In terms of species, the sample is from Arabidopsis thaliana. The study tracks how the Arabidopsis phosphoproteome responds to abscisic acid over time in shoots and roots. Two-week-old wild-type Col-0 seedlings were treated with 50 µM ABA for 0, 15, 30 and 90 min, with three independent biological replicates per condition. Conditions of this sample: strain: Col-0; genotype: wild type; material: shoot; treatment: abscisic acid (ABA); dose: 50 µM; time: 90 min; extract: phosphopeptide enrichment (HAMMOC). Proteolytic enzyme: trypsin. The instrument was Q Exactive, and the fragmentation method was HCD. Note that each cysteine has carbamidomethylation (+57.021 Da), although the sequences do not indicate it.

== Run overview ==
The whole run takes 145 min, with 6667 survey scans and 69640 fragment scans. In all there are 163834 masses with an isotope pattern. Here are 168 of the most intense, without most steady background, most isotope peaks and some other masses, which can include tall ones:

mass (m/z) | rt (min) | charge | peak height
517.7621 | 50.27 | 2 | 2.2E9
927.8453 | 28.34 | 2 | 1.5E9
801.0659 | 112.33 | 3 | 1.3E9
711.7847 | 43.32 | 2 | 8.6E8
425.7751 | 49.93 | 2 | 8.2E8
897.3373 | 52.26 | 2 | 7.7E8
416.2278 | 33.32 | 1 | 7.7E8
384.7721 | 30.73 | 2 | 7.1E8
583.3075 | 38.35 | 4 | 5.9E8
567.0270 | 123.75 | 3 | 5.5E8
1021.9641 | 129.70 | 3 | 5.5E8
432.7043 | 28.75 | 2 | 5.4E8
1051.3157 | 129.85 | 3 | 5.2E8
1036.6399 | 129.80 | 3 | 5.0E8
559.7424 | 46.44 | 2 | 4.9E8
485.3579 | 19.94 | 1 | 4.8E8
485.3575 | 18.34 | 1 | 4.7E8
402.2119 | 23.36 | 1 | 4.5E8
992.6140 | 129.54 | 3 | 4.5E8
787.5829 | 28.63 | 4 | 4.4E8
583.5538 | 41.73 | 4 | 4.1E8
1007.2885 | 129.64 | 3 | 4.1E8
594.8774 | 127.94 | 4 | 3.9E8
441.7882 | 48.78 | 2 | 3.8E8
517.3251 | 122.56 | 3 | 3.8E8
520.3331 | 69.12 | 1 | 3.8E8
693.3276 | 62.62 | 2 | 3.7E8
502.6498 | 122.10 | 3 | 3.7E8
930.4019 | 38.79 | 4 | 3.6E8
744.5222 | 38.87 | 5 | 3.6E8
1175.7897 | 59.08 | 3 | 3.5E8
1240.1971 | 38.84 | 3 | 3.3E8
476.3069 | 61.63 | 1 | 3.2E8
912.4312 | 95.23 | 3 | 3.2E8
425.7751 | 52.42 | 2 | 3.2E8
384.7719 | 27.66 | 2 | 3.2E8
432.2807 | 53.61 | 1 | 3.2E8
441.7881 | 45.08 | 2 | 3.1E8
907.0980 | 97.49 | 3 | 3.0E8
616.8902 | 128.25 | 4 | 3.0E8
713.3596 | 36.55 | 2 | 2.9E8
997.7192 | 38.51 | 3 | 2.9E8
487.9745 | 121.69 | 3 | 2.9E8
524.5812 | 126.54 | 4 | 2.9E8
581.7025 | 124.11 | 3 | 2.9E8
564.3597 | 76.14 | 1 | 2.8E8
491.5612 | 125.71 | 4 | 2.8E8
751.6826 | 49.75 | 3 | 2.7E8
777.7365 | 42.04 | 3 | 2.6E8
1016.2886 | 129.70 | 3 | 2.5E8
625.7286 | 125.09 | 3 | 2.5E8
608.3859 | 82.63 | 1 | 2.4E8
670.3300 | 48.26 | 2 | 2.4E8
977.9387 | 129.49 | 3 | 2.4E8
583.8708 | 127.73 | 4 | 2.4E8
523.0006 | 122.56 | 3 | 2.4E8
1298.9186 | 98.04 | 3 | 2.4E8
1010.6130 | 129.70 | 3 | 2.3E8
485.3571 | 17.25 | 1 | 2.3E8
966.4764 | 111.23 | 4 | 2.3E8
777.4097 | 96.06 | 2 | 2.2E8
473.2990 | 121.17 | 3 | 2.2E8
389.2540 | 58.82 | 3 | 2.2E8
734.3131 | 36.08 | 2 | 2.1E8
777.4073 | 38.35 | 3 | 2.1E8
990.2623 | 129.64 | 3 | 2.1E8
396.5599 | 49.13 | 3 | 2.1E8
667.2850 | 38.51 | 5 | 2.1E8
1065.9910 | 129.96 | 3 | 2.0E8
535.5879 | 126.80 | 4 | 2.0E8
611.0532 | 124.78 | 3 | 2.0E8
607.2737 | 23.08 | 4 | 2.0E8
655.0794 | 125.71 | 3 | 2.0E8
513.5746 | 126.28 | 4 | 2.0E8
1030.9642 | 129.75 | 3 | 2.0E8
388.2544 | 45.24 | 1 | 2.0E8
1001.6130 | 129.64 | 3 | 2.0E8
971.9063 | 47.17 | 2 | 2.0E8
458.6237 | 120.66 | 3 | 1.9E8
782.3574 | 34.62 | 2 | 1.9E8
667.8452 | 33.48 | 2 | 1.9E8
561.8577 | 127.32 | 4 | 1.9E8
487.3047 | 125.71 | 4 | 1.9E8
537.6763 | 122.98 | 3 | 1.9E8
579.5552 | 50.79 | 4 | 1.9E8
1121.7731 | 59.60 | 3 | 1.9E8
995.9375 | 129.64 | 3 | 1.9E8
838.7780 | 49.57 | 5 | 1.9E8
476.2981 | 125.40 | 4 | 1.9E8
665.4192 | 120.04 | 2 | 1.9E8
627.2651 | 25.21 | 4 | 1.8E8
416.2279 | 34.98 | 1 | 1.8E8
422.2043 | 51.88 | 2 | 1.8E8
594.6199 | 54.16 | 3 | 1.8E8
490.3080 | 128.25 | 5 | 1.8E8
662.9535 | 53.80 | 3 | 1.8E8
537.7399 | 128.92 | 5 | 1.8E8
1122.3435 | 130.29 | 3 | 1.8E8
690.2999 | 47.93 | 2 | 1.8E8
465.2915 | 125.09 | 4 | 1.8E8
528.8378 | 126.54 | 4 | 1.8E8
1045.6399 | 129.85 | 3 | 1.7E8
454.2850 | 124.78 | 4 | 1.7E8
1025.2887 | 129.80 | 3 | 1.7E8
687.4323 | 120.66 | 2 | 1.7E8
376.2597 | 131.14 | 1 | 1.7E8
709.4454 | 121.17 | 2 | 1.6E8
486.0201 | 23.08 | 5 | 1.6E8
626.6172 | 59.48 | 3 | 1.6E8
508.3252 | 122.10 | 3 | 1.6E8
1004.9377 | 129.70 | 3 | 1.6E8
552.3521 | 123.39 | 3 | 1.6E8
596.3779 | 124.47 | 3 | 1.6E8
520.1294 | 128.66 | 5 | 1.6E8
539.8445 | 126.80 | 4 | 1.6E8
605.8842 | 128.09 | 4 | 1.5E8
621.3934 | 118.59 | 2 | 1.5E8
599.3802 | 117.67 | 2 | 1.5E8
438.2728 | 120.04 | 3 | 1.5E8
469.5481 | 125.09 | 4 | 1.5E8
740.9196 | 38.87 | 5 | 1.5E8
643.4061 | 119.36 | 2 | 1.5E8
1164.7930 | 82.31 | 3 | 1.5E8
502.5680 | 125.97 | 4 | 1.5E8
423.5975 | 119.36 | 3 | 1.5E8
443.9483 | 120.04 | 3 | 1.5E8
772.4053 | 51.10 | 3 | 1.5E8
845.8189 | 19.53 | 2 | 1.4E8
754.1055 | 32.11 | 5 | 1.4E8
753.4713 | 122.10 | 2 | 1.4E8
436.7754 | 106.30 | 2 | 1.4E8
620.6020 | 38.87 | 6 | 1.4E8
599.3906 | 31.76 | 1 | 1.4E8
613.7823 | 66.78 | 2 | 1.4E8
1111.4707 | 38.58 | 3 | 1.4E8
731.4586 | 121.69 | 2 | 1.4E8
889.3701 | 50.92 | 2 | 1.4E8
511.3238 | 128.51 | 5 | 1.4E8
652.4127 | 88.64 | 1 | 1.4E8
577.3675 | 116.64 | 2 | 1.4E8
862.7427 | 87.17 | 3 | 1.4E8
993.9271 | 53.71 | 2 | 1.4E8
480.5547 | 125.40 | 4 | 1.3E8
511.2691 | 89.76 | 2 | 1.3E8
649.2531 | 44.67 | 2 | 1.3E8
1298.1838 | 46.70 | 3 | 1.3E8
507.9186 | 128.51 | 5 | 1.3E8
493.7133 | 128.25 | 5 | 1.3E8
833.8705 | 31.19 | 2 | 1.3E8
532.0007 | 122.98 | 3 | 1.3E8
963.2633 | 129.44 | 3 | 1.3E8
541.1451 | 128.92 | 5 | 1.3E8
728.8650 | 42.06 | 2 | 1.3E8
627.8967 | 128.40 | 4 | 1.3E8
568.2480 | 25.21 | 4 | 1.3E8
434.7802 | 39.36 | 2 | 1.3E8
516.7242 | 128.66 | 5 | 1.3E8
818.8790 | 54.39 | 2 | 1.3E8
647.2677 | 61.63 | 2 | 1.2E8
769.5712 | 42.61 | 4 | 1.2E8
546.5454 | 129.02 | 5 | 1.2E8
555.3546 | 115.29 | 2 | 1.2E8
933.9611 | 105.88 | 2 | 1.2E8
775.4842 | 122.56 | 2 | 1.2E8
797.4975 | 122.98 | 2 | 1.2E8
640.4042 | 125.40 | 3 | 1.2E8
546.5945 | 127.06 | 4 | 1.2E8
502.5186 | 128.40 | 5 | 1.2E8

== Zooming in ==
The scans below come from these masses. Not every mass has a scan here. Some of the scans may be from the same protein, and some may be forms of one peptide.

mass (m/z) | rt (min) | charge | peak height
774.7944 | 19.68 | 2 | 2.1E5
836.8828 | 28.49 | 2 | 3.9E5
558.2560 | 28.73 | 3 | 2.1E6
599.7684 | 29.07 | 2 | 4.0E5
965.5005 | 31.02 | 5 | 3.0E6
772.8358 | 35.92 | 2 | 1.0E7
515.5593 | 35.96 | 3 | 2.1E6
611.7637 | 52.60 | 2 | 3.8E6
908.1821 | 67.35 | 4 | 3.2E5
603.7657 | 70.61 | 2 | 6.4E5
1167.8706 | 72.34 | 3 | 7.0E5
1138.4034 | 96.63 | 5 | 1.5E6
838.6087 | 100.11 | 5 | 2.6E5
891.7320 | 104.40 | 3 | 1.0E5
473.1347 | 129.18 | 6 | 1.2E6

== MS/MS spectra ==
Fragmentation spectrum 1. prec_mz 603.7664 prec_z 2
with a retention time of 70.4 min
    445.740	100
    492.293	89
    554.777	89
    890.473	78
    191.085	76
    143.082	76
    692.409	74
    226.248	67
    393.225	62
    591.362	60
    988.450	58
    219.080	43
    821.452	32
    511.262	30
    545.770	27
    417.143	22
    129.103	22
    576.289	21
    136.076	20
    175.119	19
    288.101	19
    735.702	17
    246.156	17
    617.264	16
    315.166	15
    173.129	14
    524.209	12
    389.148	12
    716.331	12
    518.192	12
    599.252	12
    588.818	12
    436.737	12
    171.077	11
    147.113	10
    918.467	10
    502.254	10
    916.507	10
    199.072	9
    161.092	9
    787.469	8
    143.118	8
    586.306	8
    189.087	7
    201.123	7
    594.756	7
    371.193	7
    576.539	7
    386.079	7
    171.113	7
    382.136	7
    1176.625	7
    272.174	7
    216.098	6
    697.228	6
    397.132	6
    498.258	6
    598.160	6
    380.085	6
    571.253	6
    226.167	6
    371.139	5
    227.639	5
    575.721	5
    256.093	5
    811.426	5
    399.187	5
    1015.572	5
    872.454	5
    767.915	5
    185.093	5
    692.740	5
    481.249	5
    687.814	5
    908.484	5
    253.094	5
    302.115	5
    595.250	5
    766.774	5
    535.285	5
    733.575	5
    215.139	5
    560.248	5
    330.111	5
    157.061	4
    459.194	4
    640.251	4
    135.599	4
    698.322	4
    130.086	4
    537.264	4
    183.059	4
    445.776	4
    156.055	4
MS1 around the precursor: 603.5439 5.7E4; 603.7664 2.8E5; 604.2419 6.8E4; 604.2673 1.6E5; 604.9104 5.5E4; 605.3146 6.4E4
Peptide matches:
  SMS(ph)ETVVFAR [0.99]
Peaks accounted for:
mz,ion
445.740,y8-H3PO4 2+
492.293,y4
554.777,p-H3PO4 2+
890.473,y8-H3PO4
191.085,a2
692.409,y6
393.225,y3
591.362,y5
988.450,y8
219.080,b2
821.452,y7
511.262,y9-H3PO4 2+
417.143,b4-H3PO4
175.119,y1
288.101,b3-H3PO4
246.156,y2
617.264,b6-H3PO4
173.129,TV-CO internal
716.331,b7-H3PO4
518.192,b5-H3PO4
201.123,TV internal
594.756,p-H2O 2+
386.079,b3
697.228,b6-H2O
598.160,b5-H2O
595.250,p-NH3 2+
560.248,y9 2+

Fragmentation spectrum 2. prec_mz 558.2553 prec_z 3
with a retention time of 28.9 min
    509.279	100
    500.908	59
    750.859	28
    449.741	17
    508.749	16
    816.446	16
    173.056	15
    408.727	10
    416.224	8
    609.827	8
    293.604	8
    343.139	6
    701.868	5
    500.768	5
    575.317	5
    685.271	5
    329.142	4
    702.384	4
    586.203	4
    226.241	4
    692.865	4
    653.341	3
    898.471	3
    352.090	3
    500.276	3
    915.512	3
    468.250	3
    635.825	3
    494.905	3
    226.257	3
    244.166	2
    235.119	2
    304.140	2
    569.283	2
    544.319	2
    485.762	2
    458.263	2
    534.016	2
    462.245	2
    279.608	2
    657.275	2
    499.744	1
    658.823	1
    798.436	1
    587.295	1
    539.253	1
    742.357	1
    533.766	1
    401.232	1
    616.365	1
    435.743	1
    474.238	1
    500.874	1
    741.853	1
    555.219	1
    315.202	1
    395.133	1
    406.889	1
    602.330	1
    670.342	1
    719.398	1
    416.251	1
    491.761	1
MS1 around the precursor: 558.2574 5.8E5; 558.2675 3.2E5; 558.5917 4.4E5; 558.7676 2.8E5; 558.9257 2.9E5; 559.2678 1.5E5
Peptide matches:
  GDPSS(ph)PHVPEESVKK [0.90]
Peaks accounted for:
mz,ion
500.908,y13 3+
750.859,y13 2+
816.446,y7
173.056,b2
408.727,y7 2+
609.827,y11-H3PO4 2+
701.868,y13-H3PO4 2+
575.317,y10 2+
685.271,PSS(ph)PHV internal
586.203,PSS(ph)PH internal
653.341,y12-H3PO4 2+
352.090,PSS(ph) internal
915.512,y8
458.263,y8 2+
658.823,y11 2+
798.436,y7-H2O
539.253,y14 3+
742.357,y13-H2O 2+ iso1
741.853,y13-H2O 2+
315.202,SVK internal
670.342,PEESVK internal
719.398,y6

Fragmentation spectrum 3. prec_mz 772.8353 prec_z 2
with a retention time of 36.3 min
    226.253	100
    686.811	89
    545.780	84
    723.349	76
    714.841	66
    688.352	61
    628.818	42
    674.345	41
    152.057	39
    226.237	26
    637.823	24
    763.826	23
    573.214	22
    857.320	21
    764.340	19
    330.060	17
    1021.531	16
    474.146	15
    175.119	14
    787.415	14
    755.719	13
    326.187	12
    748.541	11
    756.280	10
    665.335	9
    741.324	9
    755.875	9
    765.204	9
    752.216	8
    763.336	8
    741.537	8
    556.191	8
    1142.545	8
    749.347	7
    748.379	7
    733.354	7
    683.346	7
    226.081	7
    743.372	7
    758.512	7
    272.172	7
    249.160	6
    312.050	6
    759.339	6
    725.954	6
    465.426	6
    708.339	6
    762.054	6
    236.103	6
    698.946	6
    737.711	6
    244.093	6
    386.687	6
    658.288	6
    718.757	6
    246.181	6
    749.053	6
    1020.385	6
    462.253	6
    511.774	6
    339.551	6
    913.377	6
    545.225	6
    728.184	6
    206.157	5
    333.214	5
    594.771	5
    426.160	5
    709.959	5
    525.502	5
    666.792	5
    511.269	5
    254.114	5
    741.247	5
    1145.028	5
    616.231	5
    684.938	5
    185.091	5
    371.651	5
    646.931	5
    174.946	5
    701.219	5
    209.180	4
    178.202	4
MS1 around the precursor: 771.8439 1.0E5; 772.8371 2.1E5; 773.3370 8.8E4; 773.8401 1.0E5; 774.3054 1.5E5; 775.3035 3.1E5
Compared with scan 2, this peptide measures about 128.09 Da lighter. Shifted by that mass, divided by the ion's charge: scan 2's y7 to 688.352 (y6 here), y8 to 787.415 (y7 here), y10 2+ to 511.269 (y9 2+ here), y11 2+ to 594.771 (y10 2+ here), y13 2+ to 686.811 (y12 2+ here).
Peptide matches:
  GDPSS(ph)PHVPEESVK [0.99]
Peaks accounted for:
mz,ion
686.811,y12 2+
545.780,y10-H3PO4 2+
688.352,y6
637.823,y12-H3PO4 2+
763.826,p-H2O 2+
857.320,b8
1021.531,y9
787.415,y7
759.339,b8-H3PO4
246.181,y2
462.253,y4
511.774,y9 2+ iso1
333.214,y3
594.771,y10 2+
426.160,b5-H3PO4
511.269,y9 2+

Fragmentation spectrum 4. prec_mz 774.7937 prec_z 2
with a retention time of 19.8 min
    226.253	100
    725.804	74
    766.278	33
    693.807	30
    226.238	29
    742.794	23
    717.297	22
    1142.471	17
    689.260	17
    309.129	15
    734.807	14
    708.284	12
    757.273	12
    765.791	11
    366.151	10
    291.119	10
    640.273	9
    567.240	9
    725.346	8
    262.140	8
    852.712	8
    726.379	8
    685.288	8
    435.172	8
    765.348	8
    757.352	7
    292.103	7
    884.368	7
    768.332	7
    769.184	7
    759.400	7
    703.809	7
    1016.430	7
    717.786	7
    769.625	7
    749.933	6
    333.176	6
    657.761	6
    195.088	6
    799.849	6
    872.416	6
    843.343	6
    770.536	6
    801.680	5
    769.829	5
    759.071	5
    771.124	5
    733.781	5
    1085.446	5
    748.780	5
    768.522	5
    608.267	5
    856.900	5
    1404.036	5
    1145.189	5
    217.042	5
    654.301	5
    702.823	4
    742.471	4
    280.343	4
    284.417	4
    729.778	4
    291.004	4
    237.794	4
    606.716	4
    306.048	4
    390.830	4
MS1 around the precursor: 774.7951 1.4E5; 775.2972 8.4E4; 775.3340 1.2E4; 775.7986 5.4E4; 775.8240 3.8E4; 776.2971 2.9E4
Peptide matches:
  GNHGS(ph)SSFQSM(ox)ADK [0.80]
  GNHGSSS(ph)FQSM(ox)ADK [0.10]
  GNHGSS(ph)SFQSM(ox)ADK [0.05]
The fragments leave the site open.
Peaks accounted for (top candidate):
mz,ion
725.804,p-H3PO4 2+
766.278,p-NH3 2+
742.794,p-CH4SO 2+
1142.471,y11-H3PO4
689.260,y12 2+
309.129,b3
765.791,p-H2O 2+
366.151,b4
291.119,b3-H2O
640.273,y12-H3PO4 2+
567.240,y5
262.140,y2
435.172,b5-H3PO4
292.103,b3-NH3
884.368,b9-H3PO4
1016.430,y9
333.176,y3
1085.446,y10-H3PO4

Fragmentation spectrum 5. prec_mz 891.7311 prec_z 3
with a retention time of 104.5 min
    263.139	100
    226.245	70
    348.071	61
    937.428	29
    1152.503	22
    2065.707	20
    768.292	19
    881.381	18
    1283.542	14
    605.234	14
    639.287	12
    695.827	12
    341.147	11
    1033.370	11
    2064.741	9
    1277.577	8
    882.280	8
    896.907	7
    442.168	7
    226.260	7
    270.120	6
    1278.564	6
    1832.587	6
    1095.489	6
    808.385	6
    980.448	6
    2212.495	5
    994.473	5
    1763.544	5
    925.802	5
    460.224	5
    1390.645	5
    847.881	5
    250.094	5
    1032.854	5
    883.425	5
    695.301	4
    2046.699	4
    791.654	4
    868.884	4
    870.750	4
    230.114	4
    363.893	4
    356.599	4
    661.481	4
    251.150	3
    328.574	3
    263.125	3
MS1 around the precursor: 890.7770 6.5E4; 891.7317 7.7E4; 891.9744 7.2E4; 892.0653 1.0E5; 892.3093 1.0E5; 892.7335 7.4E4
Peptide matches:
  IHEEEGIEPDQLMGDVLYYGDNH [0.99]
Peaks accounted for:
mz,ion
937.428,b8
1152.503,y10
768.292,y6
881.381,y7
1283.542,y11
605.234,y5
639.287,b11 2+
695.827,b12 2+
341.147,PDQ internal
1277.577,b11
896.907,b16 2+
442.168,y4
270.120,y2
808.385,b7
980.448,y8
1390.645,b12
695.301,b6
868.884,y15 2+
251.150,b2

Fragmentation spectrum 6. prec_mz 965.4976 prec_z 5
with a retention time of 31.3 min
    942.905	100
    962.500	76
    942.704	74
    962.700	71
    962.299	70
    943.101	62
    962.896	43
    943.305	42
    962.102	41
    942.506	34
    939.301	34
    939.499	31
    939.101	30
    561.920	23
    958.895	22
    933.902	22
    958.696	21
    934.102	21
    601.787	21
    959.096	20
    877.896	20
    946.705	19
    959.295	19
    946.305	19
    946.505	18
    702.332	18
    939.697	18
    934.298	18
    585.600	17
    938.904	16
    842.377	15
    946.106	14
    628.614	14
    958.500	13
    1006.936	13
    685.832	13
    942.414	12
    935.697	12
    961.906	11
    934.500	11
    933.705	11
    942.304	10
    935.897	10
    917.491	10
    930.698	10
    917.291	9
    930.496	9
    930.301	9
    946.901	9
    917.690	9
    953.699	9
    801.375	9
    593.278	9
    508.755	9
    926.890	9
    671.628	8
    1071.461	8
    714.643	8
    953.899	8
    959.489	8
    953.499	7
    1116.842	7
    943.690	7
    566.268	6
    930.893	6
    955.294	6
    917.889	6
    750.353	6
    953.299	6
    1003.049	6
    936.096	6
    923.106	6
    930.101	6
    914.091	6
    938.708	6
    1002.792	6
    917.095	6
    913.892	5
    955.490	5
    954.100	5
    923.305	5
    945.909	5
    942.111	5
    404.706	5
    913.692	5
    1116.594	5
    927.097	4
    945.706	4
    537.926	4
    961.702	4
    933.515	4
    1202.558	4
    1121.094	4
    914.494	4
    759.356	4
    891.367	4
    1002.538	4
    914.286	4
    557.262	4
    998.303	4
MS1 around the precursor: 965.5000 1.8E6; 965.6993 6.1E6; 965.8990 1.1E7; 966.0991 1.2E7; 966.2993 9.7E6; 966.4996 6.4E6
Peptide matches: no confident match

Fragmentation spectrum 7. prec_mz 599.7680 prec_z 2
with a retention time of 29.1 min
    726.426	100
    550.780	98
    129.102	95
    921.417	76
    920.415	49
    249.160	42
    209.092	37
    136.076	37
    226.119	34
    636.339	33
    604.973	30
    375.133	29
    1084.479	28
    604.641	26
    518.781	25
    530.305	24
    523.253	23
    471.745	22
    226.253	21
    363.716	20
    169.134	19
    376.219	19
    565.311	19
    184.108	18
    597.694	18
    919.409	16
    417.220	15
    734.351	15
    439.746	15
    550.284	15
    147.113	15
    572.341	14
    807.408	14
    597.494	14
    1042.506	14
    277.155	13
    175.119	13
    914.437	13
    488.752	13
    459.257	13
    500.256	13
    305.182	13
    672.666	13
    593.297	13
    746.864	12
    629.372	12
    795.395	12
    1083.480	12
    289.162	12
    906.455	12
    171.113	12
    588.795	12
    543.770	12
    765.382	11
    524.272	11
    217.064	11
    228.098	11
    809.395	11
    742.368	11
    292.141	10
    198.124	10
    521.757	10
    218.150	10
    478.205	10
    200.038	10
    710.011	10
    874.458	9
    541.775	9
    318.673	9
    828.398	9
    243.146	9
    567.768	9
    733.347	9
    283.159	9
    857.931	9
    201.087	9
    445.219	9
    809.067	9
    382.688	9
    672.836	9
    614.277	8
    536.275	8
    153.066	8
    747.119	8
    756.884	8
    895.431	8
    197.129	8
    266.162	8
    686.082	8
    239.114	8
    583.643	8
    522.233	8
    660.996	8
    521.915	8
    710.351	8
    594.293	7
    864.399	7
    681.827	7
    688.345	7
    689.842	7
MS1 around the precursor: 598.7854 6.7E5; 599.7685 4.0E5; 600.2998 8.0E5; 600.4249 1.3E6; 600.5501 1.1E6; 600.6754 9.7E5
Peptide matches:
  TGS(ph)M(ox)PVLQNR [0.98]
Peaks accounted for:
mz,ion
726.426,y6
550.780,p-H3PO4 2+
375.133,b4-H3PO4
530.305,y4
471.745,y8-H3PO4 2+
363.716,y6 2+
417.220,y3
175.119,y1
500.256,y9-H3PO4 2+
629.372,y5
289.162,y2
228.098,b3-H3PO4
567.768,p-CH4SO 2+

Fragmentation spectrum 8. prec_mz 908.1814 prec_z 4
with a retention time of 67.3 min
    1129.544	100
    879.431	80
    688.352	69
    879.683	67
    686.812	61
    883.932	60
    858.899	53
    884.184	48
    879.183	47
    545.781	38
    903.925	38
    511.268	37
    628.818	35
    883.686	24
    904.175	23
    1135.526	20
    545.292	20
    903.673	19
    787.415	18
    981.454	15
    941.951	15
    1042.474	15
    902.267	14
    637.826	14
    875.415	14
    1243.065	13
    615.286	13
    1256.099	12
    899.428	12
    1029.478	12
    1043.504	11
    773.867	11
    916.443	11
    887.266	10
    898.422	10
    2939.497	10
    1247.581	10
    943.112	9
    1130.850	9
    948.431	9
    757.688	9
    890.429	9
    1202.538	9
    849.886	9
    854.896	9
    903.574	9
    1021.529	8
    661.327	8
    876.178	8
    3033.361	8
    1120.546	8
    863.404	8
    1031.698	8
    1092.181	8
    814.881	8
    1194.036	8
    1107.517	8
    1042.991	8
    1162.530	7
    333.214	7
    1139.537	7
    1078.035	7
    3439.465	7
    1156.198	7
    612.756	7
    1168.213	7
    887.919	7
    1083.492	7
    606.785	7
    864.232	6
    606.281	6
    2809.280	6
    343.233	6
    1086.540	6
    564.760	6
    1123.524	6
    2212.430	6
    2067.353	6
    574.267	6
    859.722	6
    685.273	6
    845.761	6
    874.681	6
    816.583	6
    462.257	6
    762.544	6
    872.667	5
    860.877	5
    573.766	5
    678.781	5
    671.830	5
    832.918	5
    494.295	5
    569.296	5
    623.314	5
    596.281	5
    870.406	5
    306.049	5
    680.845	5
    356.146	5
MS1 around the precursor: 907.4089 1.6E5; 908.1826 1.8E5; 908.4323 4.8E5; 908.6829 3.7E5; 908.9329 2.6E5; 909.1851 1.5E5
Compared with scan 3, this peptide measures about 2085.04 Da heavier. Recurring here: that scan's y3, y4, y6, y7, y9, y9 2+ and y12 2+.
Peptide matches:
  KITSDGGQEETTLGESNPLKGDPSS(ph)PHVPEESVK [0.90]
Peaks accounted for:
mz,ion
1129.544,b22 2+
688.352,y6
686.812,y12 2+
883.932,p-H3PO4 4+ iso1
884.184,p-H3PO4 4+ iso2
545.781,y10-H3PO4 2+
903.925,p-NH3 4+
511.268,y9 2+
883.686,p-H3PO4 4+
904.175,p-NH3 4+ iso1
1135.526,y21 2+
545.292,b5
903.673,p-H2O 4+
787.415,y7
981.454,b28 3+
941.951,y17 2+
1042.474,y19 2+
637.826,y12-H3PO4 2+
615.286,b12-H2O 2+
1256.099,b25-H3PO4 2+
899.428,b9-NH3
1043.504,b20 2+
773.867,b15 2+
916.443,b9
898.422,b9-H2O
1247.581,b12
948.431,b27 3+
1021.529,y9
1120.546,b22-H2O 2+
333.214,y3
343.233,b3
1086.540,y21-H3PO4 2+
564.760,b11-H2O 2+
574.267,y5-NH3
685.273,PSS(ph)PHV internal
462.257,y4
573.766,b11 2+
671.830,b13-H2O 2+
870.406,b25 3+
680.845,b13 2+
356.146,PEE internal

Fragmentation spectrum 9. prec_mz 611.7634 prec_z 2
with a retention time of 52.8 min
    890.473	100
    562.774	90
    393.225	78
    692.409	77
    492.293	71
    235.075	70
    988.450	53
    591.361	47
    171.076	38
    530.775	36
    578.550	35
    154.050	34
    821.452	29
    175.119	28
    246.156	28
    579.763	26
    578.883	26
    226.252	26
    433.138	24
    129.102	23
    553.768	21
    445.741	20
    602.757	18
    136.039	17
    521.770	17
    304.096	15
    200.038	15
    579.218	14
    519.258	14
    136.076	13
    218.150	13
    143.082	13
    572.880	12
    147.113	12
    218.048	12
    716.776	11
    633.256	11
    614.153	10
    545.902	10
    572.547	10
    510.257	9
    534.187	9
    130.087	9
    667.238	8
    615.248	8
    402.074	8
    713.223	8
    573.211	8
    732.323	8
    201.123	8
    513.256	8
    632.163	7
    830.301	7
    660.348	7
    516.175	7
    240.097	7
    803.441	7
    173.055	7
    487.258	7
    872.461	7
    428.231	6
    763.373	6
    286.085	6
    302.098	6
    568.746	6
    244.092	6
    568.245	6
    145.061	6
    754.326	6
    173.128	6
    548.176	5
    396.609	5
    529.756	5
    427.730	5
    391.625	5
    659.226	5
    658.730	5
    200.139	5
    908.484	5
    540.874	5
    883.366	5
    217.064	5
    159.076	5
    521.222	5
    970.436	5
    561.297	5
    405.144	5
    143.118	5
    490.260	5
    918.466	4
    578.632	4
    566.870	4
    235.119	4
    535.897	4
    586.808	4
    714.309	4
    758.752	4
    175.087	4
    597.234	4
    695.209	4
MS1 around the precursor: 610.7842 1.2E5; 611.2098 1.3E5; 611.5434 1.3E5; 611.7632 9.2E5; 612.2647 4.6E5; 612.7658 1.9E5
Against scan 1, the neutral mass is about 15.99 Da heavier. The peaks in common include that scan's y1, y2, y3, y4, y5, y6, y7 and y8. Shifted by that mass, divided by the ion's charge: scan 1's b2 to 235.075, b3 to 402.074, y9 2+ to 568.245.
Peptide matches:
  SM(ox)S(ph)ETVVFAR [0.99]
Peaks accounted for:
mz,ion
890.473,y8-H3PO4
562.774,p-H3PO4 2+
393.225,y3
692.409,y6
492.293,y4
235.075,b2
988.450,y8
591.361,y5
171.076,b2-CH4SO
821.452,y7
175.119,y1
246.156,y2
579.763,p-CH4SO 2+
433.138,b4-H3PO4
445.741,y8-H3PO4 2+
602.757,p-H2O 2+
304.096,b3-H3PO4
519.258,y9-H3PO4 2+
633.256,b6-H3PO4
614.153,b5-H2O
534.187,b5-H3PO4
667.238,b6-CH4SO
402.074,b3
713.223,b6-H2O
732.323,b7-H3PO4
201.123,TV internal
632.163,b5
830.301,b7
803.441,y7-H2O
568.746,y9 2+ iso1
568.245,y9 2+
173.128,TV-CO internal
217.064,b2-H2O
970.436,y8-H2O

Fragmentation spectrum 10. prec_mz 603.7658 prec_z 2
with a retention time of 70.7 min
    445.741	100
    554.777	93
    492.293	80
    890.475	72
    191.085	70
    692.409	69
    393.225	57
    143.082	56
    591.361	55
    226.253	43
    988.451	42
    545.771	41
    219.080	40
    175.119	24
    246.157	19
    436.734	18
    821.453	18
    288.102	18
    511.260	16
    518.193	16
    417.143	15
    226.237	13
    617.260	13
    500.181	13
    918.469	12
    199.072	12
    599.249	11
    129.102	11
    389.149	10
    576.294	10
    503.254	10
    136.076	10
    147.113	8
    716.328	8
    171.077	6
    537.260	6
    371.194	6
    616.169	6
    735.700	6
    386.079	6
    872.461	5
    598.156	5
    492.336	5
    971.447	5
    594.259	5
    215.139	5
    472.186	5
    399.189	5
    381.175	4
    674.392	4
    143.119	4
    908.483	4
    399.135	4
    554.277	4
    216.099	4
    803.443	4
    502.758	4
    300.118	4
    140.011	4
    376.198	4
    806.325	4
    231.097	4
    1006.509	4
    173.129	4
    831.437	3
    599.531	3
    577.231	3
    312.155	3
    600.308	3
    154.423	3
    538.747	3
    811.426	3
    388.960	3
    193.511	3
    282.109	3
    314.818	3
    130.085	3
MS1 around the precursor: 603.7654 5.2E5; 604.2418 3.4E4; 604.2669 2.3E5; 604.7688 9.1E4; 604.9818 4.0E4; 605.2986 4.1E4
Same precursor as scan 1 and at about the same time. Shared peaks include that scan's y1, y2, y3, y4, y5, y6, y7 and y8.
Peptide matches:
  SMS(ph)ETVVFAR [0.99]
Peaks accounted for:
mz,ion
445.741,y8-H3PO4 2+
554.777,p-H3PO4 2+
492.293,y4
890.475,y8-H3PO4
191.085,a2
692.409,y6
393.225,y3
591.361,y5
988.451,y8
219.080,b2
175.119,y1
246.157,y2
821.453,y7
288.102,b3-H3PO4
511.260,y9-H3PO4 2+
518.193,b5-H3PO4
417.143,b4-H3PO4
617.260,b6-H3PO4
716.328,b7-H3PO4
616.169,b5
386.079,b3
598.156,b5-H2O
674.392,y6-H2O
803.443,y7-H2O
376.198,y3-NH3
231.097,ET internal

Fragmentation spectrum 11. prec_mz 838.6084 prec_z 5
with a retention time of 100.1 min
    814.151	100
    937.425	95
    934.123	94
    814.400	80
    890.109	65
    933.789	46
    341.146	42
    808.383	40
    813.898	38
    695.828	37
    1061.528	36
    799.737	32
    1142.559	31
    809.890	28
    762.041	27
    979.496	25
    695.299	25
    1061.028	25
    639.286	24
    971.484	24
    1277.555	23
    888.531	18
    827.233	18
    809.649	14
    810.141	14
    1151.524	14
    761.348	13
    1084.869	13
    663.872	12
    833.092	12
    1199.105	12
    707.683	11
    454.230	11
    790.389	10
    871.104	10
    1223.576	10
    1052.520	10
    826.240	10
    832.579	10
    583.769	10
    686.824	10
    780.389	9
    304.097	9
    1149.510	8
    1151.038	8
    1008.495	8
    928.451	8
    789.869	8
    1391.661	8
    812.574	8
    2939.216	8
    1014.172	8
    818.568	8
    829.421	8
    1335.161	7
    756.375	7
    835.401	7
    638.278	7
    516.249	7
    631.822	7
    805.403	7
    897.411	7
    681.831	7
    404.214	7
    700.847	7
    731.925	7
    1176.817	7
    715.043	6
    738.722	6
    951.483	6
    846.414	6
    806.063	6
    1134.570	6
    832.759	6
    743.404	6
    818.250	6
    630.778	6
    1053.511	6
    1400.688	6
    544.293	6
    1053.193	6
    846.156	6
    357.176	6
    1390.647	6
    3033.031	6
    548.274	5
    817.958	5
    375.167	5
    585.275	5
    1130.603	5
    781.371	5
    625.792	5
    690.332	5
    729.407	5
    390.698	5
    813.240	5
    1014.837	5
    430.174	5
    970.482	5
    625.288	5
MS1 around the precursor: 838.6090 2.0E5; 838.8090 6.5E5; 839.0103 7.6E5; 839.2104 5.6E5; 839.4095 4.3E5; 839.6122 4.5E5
Compared with scan 5, this peptide measures about 1515.83 Da heavier. Shared peaks include scan 5's b6, b7, b8, b11, b11 2+, b12 and b12 2+.
Peptide matches:
  IHEEEGIEPDQLMGDVLYYGDNHSAVVQLHGRPDVEK [0.90]
Peaks accounted for:
mz,ion
937.425,b8
934.123,y25 3+ iso1
890.109,y24 3+
933.789,y25 3+
341.146,PDQ internal
808.383,b7
695.828,b12 2+
1061.528,y19 2+ iso1
799.737,y21 3+
1142.559,y20 2+
762.041,y20 3+
979.496,y18 2+
695.299,b6
1061.028,y19 2+
639.286,b11 2+
971.484,y26 3+
1277.555,b11
761.348,b13 2+
1084.869,y29 3+
833.092,y22 3+ iso1
1199.105,y21 2+
707.683,y19 3+
454.230,PDQL internal
871.104,y23 3+
1052.520,y28 3+
686.824,b12-H2O 2+
780.389,a7
304.097,MGD internal
1149.510,b10
1391.661,y25-NH3 2+
1014.172,y27 3+
638.278,b5
832.759,y22 3+
743.404,y6
630.778,b11-NH3 2+
357.176,DQL internal
1390.647,b12
970.482,y18-H2O 2+

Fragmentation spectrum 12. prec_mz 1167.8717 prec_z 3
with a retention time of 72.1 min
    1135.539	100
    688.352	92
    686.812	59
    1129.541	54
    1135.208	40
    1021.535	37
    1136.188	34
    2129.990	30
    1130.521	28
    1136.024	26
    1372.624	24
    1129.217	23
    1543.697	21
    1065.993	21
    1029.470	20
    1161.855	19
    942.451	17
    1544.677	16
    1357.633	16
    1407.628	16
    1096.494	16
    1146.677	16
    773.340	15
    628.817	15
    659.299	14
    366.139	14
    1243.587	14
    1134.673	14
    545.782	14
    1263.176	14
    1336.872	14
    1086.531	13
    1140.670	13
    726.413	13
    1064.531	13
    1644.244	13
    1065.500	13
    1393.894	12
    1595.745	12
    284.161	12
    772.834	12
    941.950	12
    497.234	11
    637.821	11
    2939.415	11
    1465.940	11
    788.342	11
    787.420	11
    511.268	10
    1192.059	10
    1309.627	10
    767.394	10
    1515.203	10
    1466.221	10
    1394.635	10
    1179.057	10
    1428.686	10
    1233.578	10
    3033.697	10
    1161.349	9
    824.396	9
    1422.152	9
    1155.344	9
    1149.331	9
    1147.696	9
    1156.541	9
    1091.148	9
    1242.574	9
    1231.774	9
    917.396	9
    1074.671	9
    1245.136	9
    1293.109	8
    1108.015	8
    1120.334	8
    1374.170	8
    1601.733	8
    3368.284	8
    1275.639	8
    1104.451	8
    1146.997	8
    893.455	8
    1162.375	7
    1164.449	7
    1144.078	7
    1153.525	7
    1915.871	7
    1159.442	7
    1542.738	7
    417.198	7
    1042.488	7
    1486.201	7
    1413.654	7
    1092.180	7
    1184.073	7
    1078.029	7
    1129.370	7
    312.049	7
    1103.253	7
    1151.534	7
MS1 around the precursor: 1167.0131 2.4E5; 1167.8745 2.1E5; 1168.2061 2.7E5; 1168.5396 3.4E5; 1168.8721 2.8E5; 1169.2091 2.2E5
Against scan 8, this peptide measures about 128.10 Da lighter. Recurring here: scan 8's y6, y7, y9, y9 2+, y12 2+, y17 2+ and y19 2+. Shifted by that mass, divided by the ion's charge: scan 8's b5 to 417.198 (b4 here), b9 to 788.342 (b8 here), b22 2+ to 1065.500 (b21 2+ here).
Peptide matches:
  ITSDGGQEETTLGESNPLKGDPSS(ph)PHVPEESVK [0.95]
Peaks accounted for:
mz,ion
1135.539,p-H3PO4 3+ iso1
688.352,y6
686.812,y12 2+
1135.208,p-H3PO4 3+
1021.535,y9
2129.990,b21
1372.624,y12
1065.993,b21 2+ iso1
1161.855,p-H2O 3+
942.451,y17 2+ iso1
1544.677,y14
1357.633,y25 2+
1407.628,b27 2+
1096.494,y31 3+
773.340,y14 2+ iso1
659.299,b7
545.782,y10-H3PO4 2+
1086.531,y21-H3PO4 2+
1644.244,y31 2+
1065.500,b21 2+
284.161,b3-H2O
772.834,y14 2+
941.950,y17 2+
637.821,y12-H3PO4 2+
788.342,b8
787.420,y7
511.268,y9 2+
1192.059,y22 2+
1233.578,y23-H2O 2+
1422.152,y26 2+
1242.574,y23 2+
917.396,b9
1293.109,y24 2+
417.198,b4
1042.488,y19 2+
1486.201,y27 2+
1413.654,y26-NH3 2+

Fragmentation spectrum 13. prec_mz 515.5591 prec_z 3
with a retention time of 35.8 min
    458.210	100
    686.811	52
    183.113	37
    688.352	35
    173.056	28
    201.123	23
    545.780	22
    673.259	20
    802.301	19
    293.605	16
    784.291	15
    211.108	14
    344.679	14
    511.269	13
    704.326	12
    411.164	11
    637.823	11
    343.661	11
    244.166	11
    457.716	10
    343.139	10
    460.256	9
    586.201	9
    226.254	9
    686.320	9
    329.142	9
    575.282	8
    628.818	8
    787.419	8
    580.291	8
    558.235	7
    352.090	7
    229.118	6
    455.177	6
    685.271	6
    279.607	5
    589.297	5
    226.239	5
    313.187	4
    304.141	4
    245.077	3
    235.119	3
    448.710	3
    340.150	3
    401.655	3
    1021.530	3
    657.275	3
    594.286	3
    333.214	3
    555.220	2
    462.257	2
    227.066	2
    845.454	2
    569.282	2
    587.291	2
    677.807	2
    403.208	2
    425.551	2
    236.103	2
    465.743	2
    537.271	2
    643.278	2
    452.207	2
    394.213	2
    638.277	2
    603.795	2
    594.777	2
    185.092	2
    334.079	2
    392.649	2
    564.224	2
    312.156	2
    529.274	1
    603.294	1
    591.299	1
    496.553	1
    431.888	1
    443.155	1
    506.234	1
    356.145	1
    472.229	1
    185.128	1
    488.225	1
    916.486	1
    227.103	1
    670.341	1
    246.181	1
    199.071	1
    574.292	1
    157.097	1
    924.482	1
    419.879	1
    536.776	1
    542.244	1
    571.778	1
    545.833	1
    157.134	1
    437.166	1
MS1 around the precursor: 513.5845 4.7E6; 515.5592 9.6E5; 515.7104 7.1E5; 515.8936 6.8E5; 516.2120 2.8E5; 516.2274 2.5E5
Same neutral mass as scan 3, at another charge and at about the same time. The peaks in common include scan 3's y2, y3, y4, y6, y7, y9, y9 2+ and y12 2+.
Peptide matches:
  GDPSS(ph)PHVPEESVK [0.98]
Peaks accounted for:
mz,ion
458.210,y12 3+
686.811,y12 2+
688.352,y6
173.056,b2
545.780,y10-H3PO4 2+
344.679,y6 2+
511.269,y9 2+
637.823,y12-H3PO4 2+
586.201,PSS(ph)PH internal
787.419,y7
352.090,PSS(ph) internal
685.271,PSS(ph)PHV internal
589.297,y11-H3PO4 2+
1021.530,y9
333.214,y3
462.257,y4
677.807,y12-H2O 2+
394.213,y7 2+
334.079,PSS(ph)-H2O internal
591.299,y5
496.553,y13 3+
356.145,PEE internal
670.341,y6-H2O
246.181,y2
924.482,y8
542.244,PEESV internal

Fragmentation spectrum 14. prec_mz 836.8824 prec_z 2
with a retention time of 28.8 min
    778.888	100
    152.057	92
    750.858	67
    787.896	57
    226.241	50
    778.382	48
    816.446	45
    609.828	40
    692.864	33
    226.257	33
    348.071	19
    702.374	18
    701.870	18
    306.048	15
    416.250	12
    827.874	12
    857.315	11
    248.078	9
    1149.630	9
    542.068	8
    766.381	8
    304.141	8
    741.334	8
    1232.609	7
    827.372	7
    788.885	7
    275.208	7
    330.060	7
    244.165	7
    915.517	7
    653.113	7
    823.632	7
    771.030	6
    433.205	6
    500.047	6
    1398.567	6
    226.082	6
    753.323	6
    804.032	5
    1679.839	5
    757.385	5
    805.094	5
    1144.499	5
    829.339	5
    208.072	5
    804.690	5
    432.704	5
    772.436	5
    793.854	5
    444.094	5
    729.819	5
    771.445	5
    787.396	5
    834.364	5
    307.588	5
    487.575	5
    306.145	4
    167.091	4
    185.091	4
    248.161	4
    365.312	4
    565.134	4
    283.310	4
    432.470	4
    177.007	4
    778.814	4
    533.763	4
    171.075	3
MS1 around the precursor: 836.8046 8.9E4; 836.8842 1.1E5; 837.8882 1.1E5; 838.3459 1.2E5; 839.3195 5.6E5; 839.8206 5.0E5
Same neutral mass as scan 2, at another charge and at about the same time. The peaks in common include scan 2's y7, y8 and y13 2+.
Peptide matches:
  GDPSS(ph)PHVPEESVKK [0.90]
Peaks accounted for:
mz,ion
750.858,y13 2+
787.896,p-H3PO4 2+
816.446,y7
609.828,y11-H3PO4 2+
702.374,y6-NH3
701.870,y13-H3PO4 2+
827.874,p-H2O 2+
857.315,b8
1149.630,y10
275.208,y2
915.517,y8
1398.567,b13

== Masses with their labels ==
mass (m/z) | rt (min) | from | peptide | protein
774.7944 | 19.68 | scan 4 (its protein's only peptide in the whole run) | GNHGS(ph)SSFQSM(ox)ADK (site uncertain) | PA200 (rests on one peptide)
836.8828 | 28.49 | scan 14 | GDPSS(ph)PHVPEESVKK | ARID5
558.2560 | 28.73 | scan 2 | GDPSS(ph)PHVPEESVKK | ARID5
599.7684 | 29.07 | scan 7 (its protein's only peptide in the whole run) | TGS(ph)M(ox)PVLQNR | Tetratricopeptide repeat (TPR)-like superfamily protein (A0A5S9XTS0) (rests on one peptide)
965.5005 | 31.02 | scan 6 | no label | -
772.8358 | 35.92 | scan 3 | GDPSS(ph)PHVPEESVK | ARID5
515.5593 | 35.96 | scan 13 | GDPSS(ph)PHVPEESVK | ARID5
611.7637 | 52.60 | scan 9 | SM(ox)S(ph)ETVVFAR | CDSP32
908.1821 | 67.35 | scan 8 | KITSDGGQEETTLGESNPLKGDPSS(ph)PHVPEESVK | ARID5
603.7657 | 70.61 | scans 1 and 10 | SMS(ph)ETVVFAR | CDSP32
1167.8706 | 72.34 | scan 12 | ITSDGGQEETTLGESNPLKGDPSS(ph)PHVPEESVK | ARID5
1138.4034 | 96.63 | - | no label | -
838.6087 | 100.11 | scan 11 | IHEEEGIEPDQLMGDVLYYGDNHSAVVQLHGRPDVEK | CDSP32
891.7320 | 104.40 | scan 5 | IHEEEGIEPDQLMGDVLYYGDNH | CDSP32
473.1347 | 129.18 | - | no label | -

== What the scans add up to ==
- Scans 1, 5, 9, 10 and 11: 3 peptides of Thioredoxin-like protein CDSP32, chloroplastic (CDSP32, Q9SGS4). These scans cover residues 162-198 and 235-244 of its 302 residues.
- Scans 2, 3, 8, 12, 13 and 14: 4 peptides of AT-rich interactive domain-containing protein 5 (ARID5, Q0WNR6). These scans cover residues 88-122 of its 434 residues.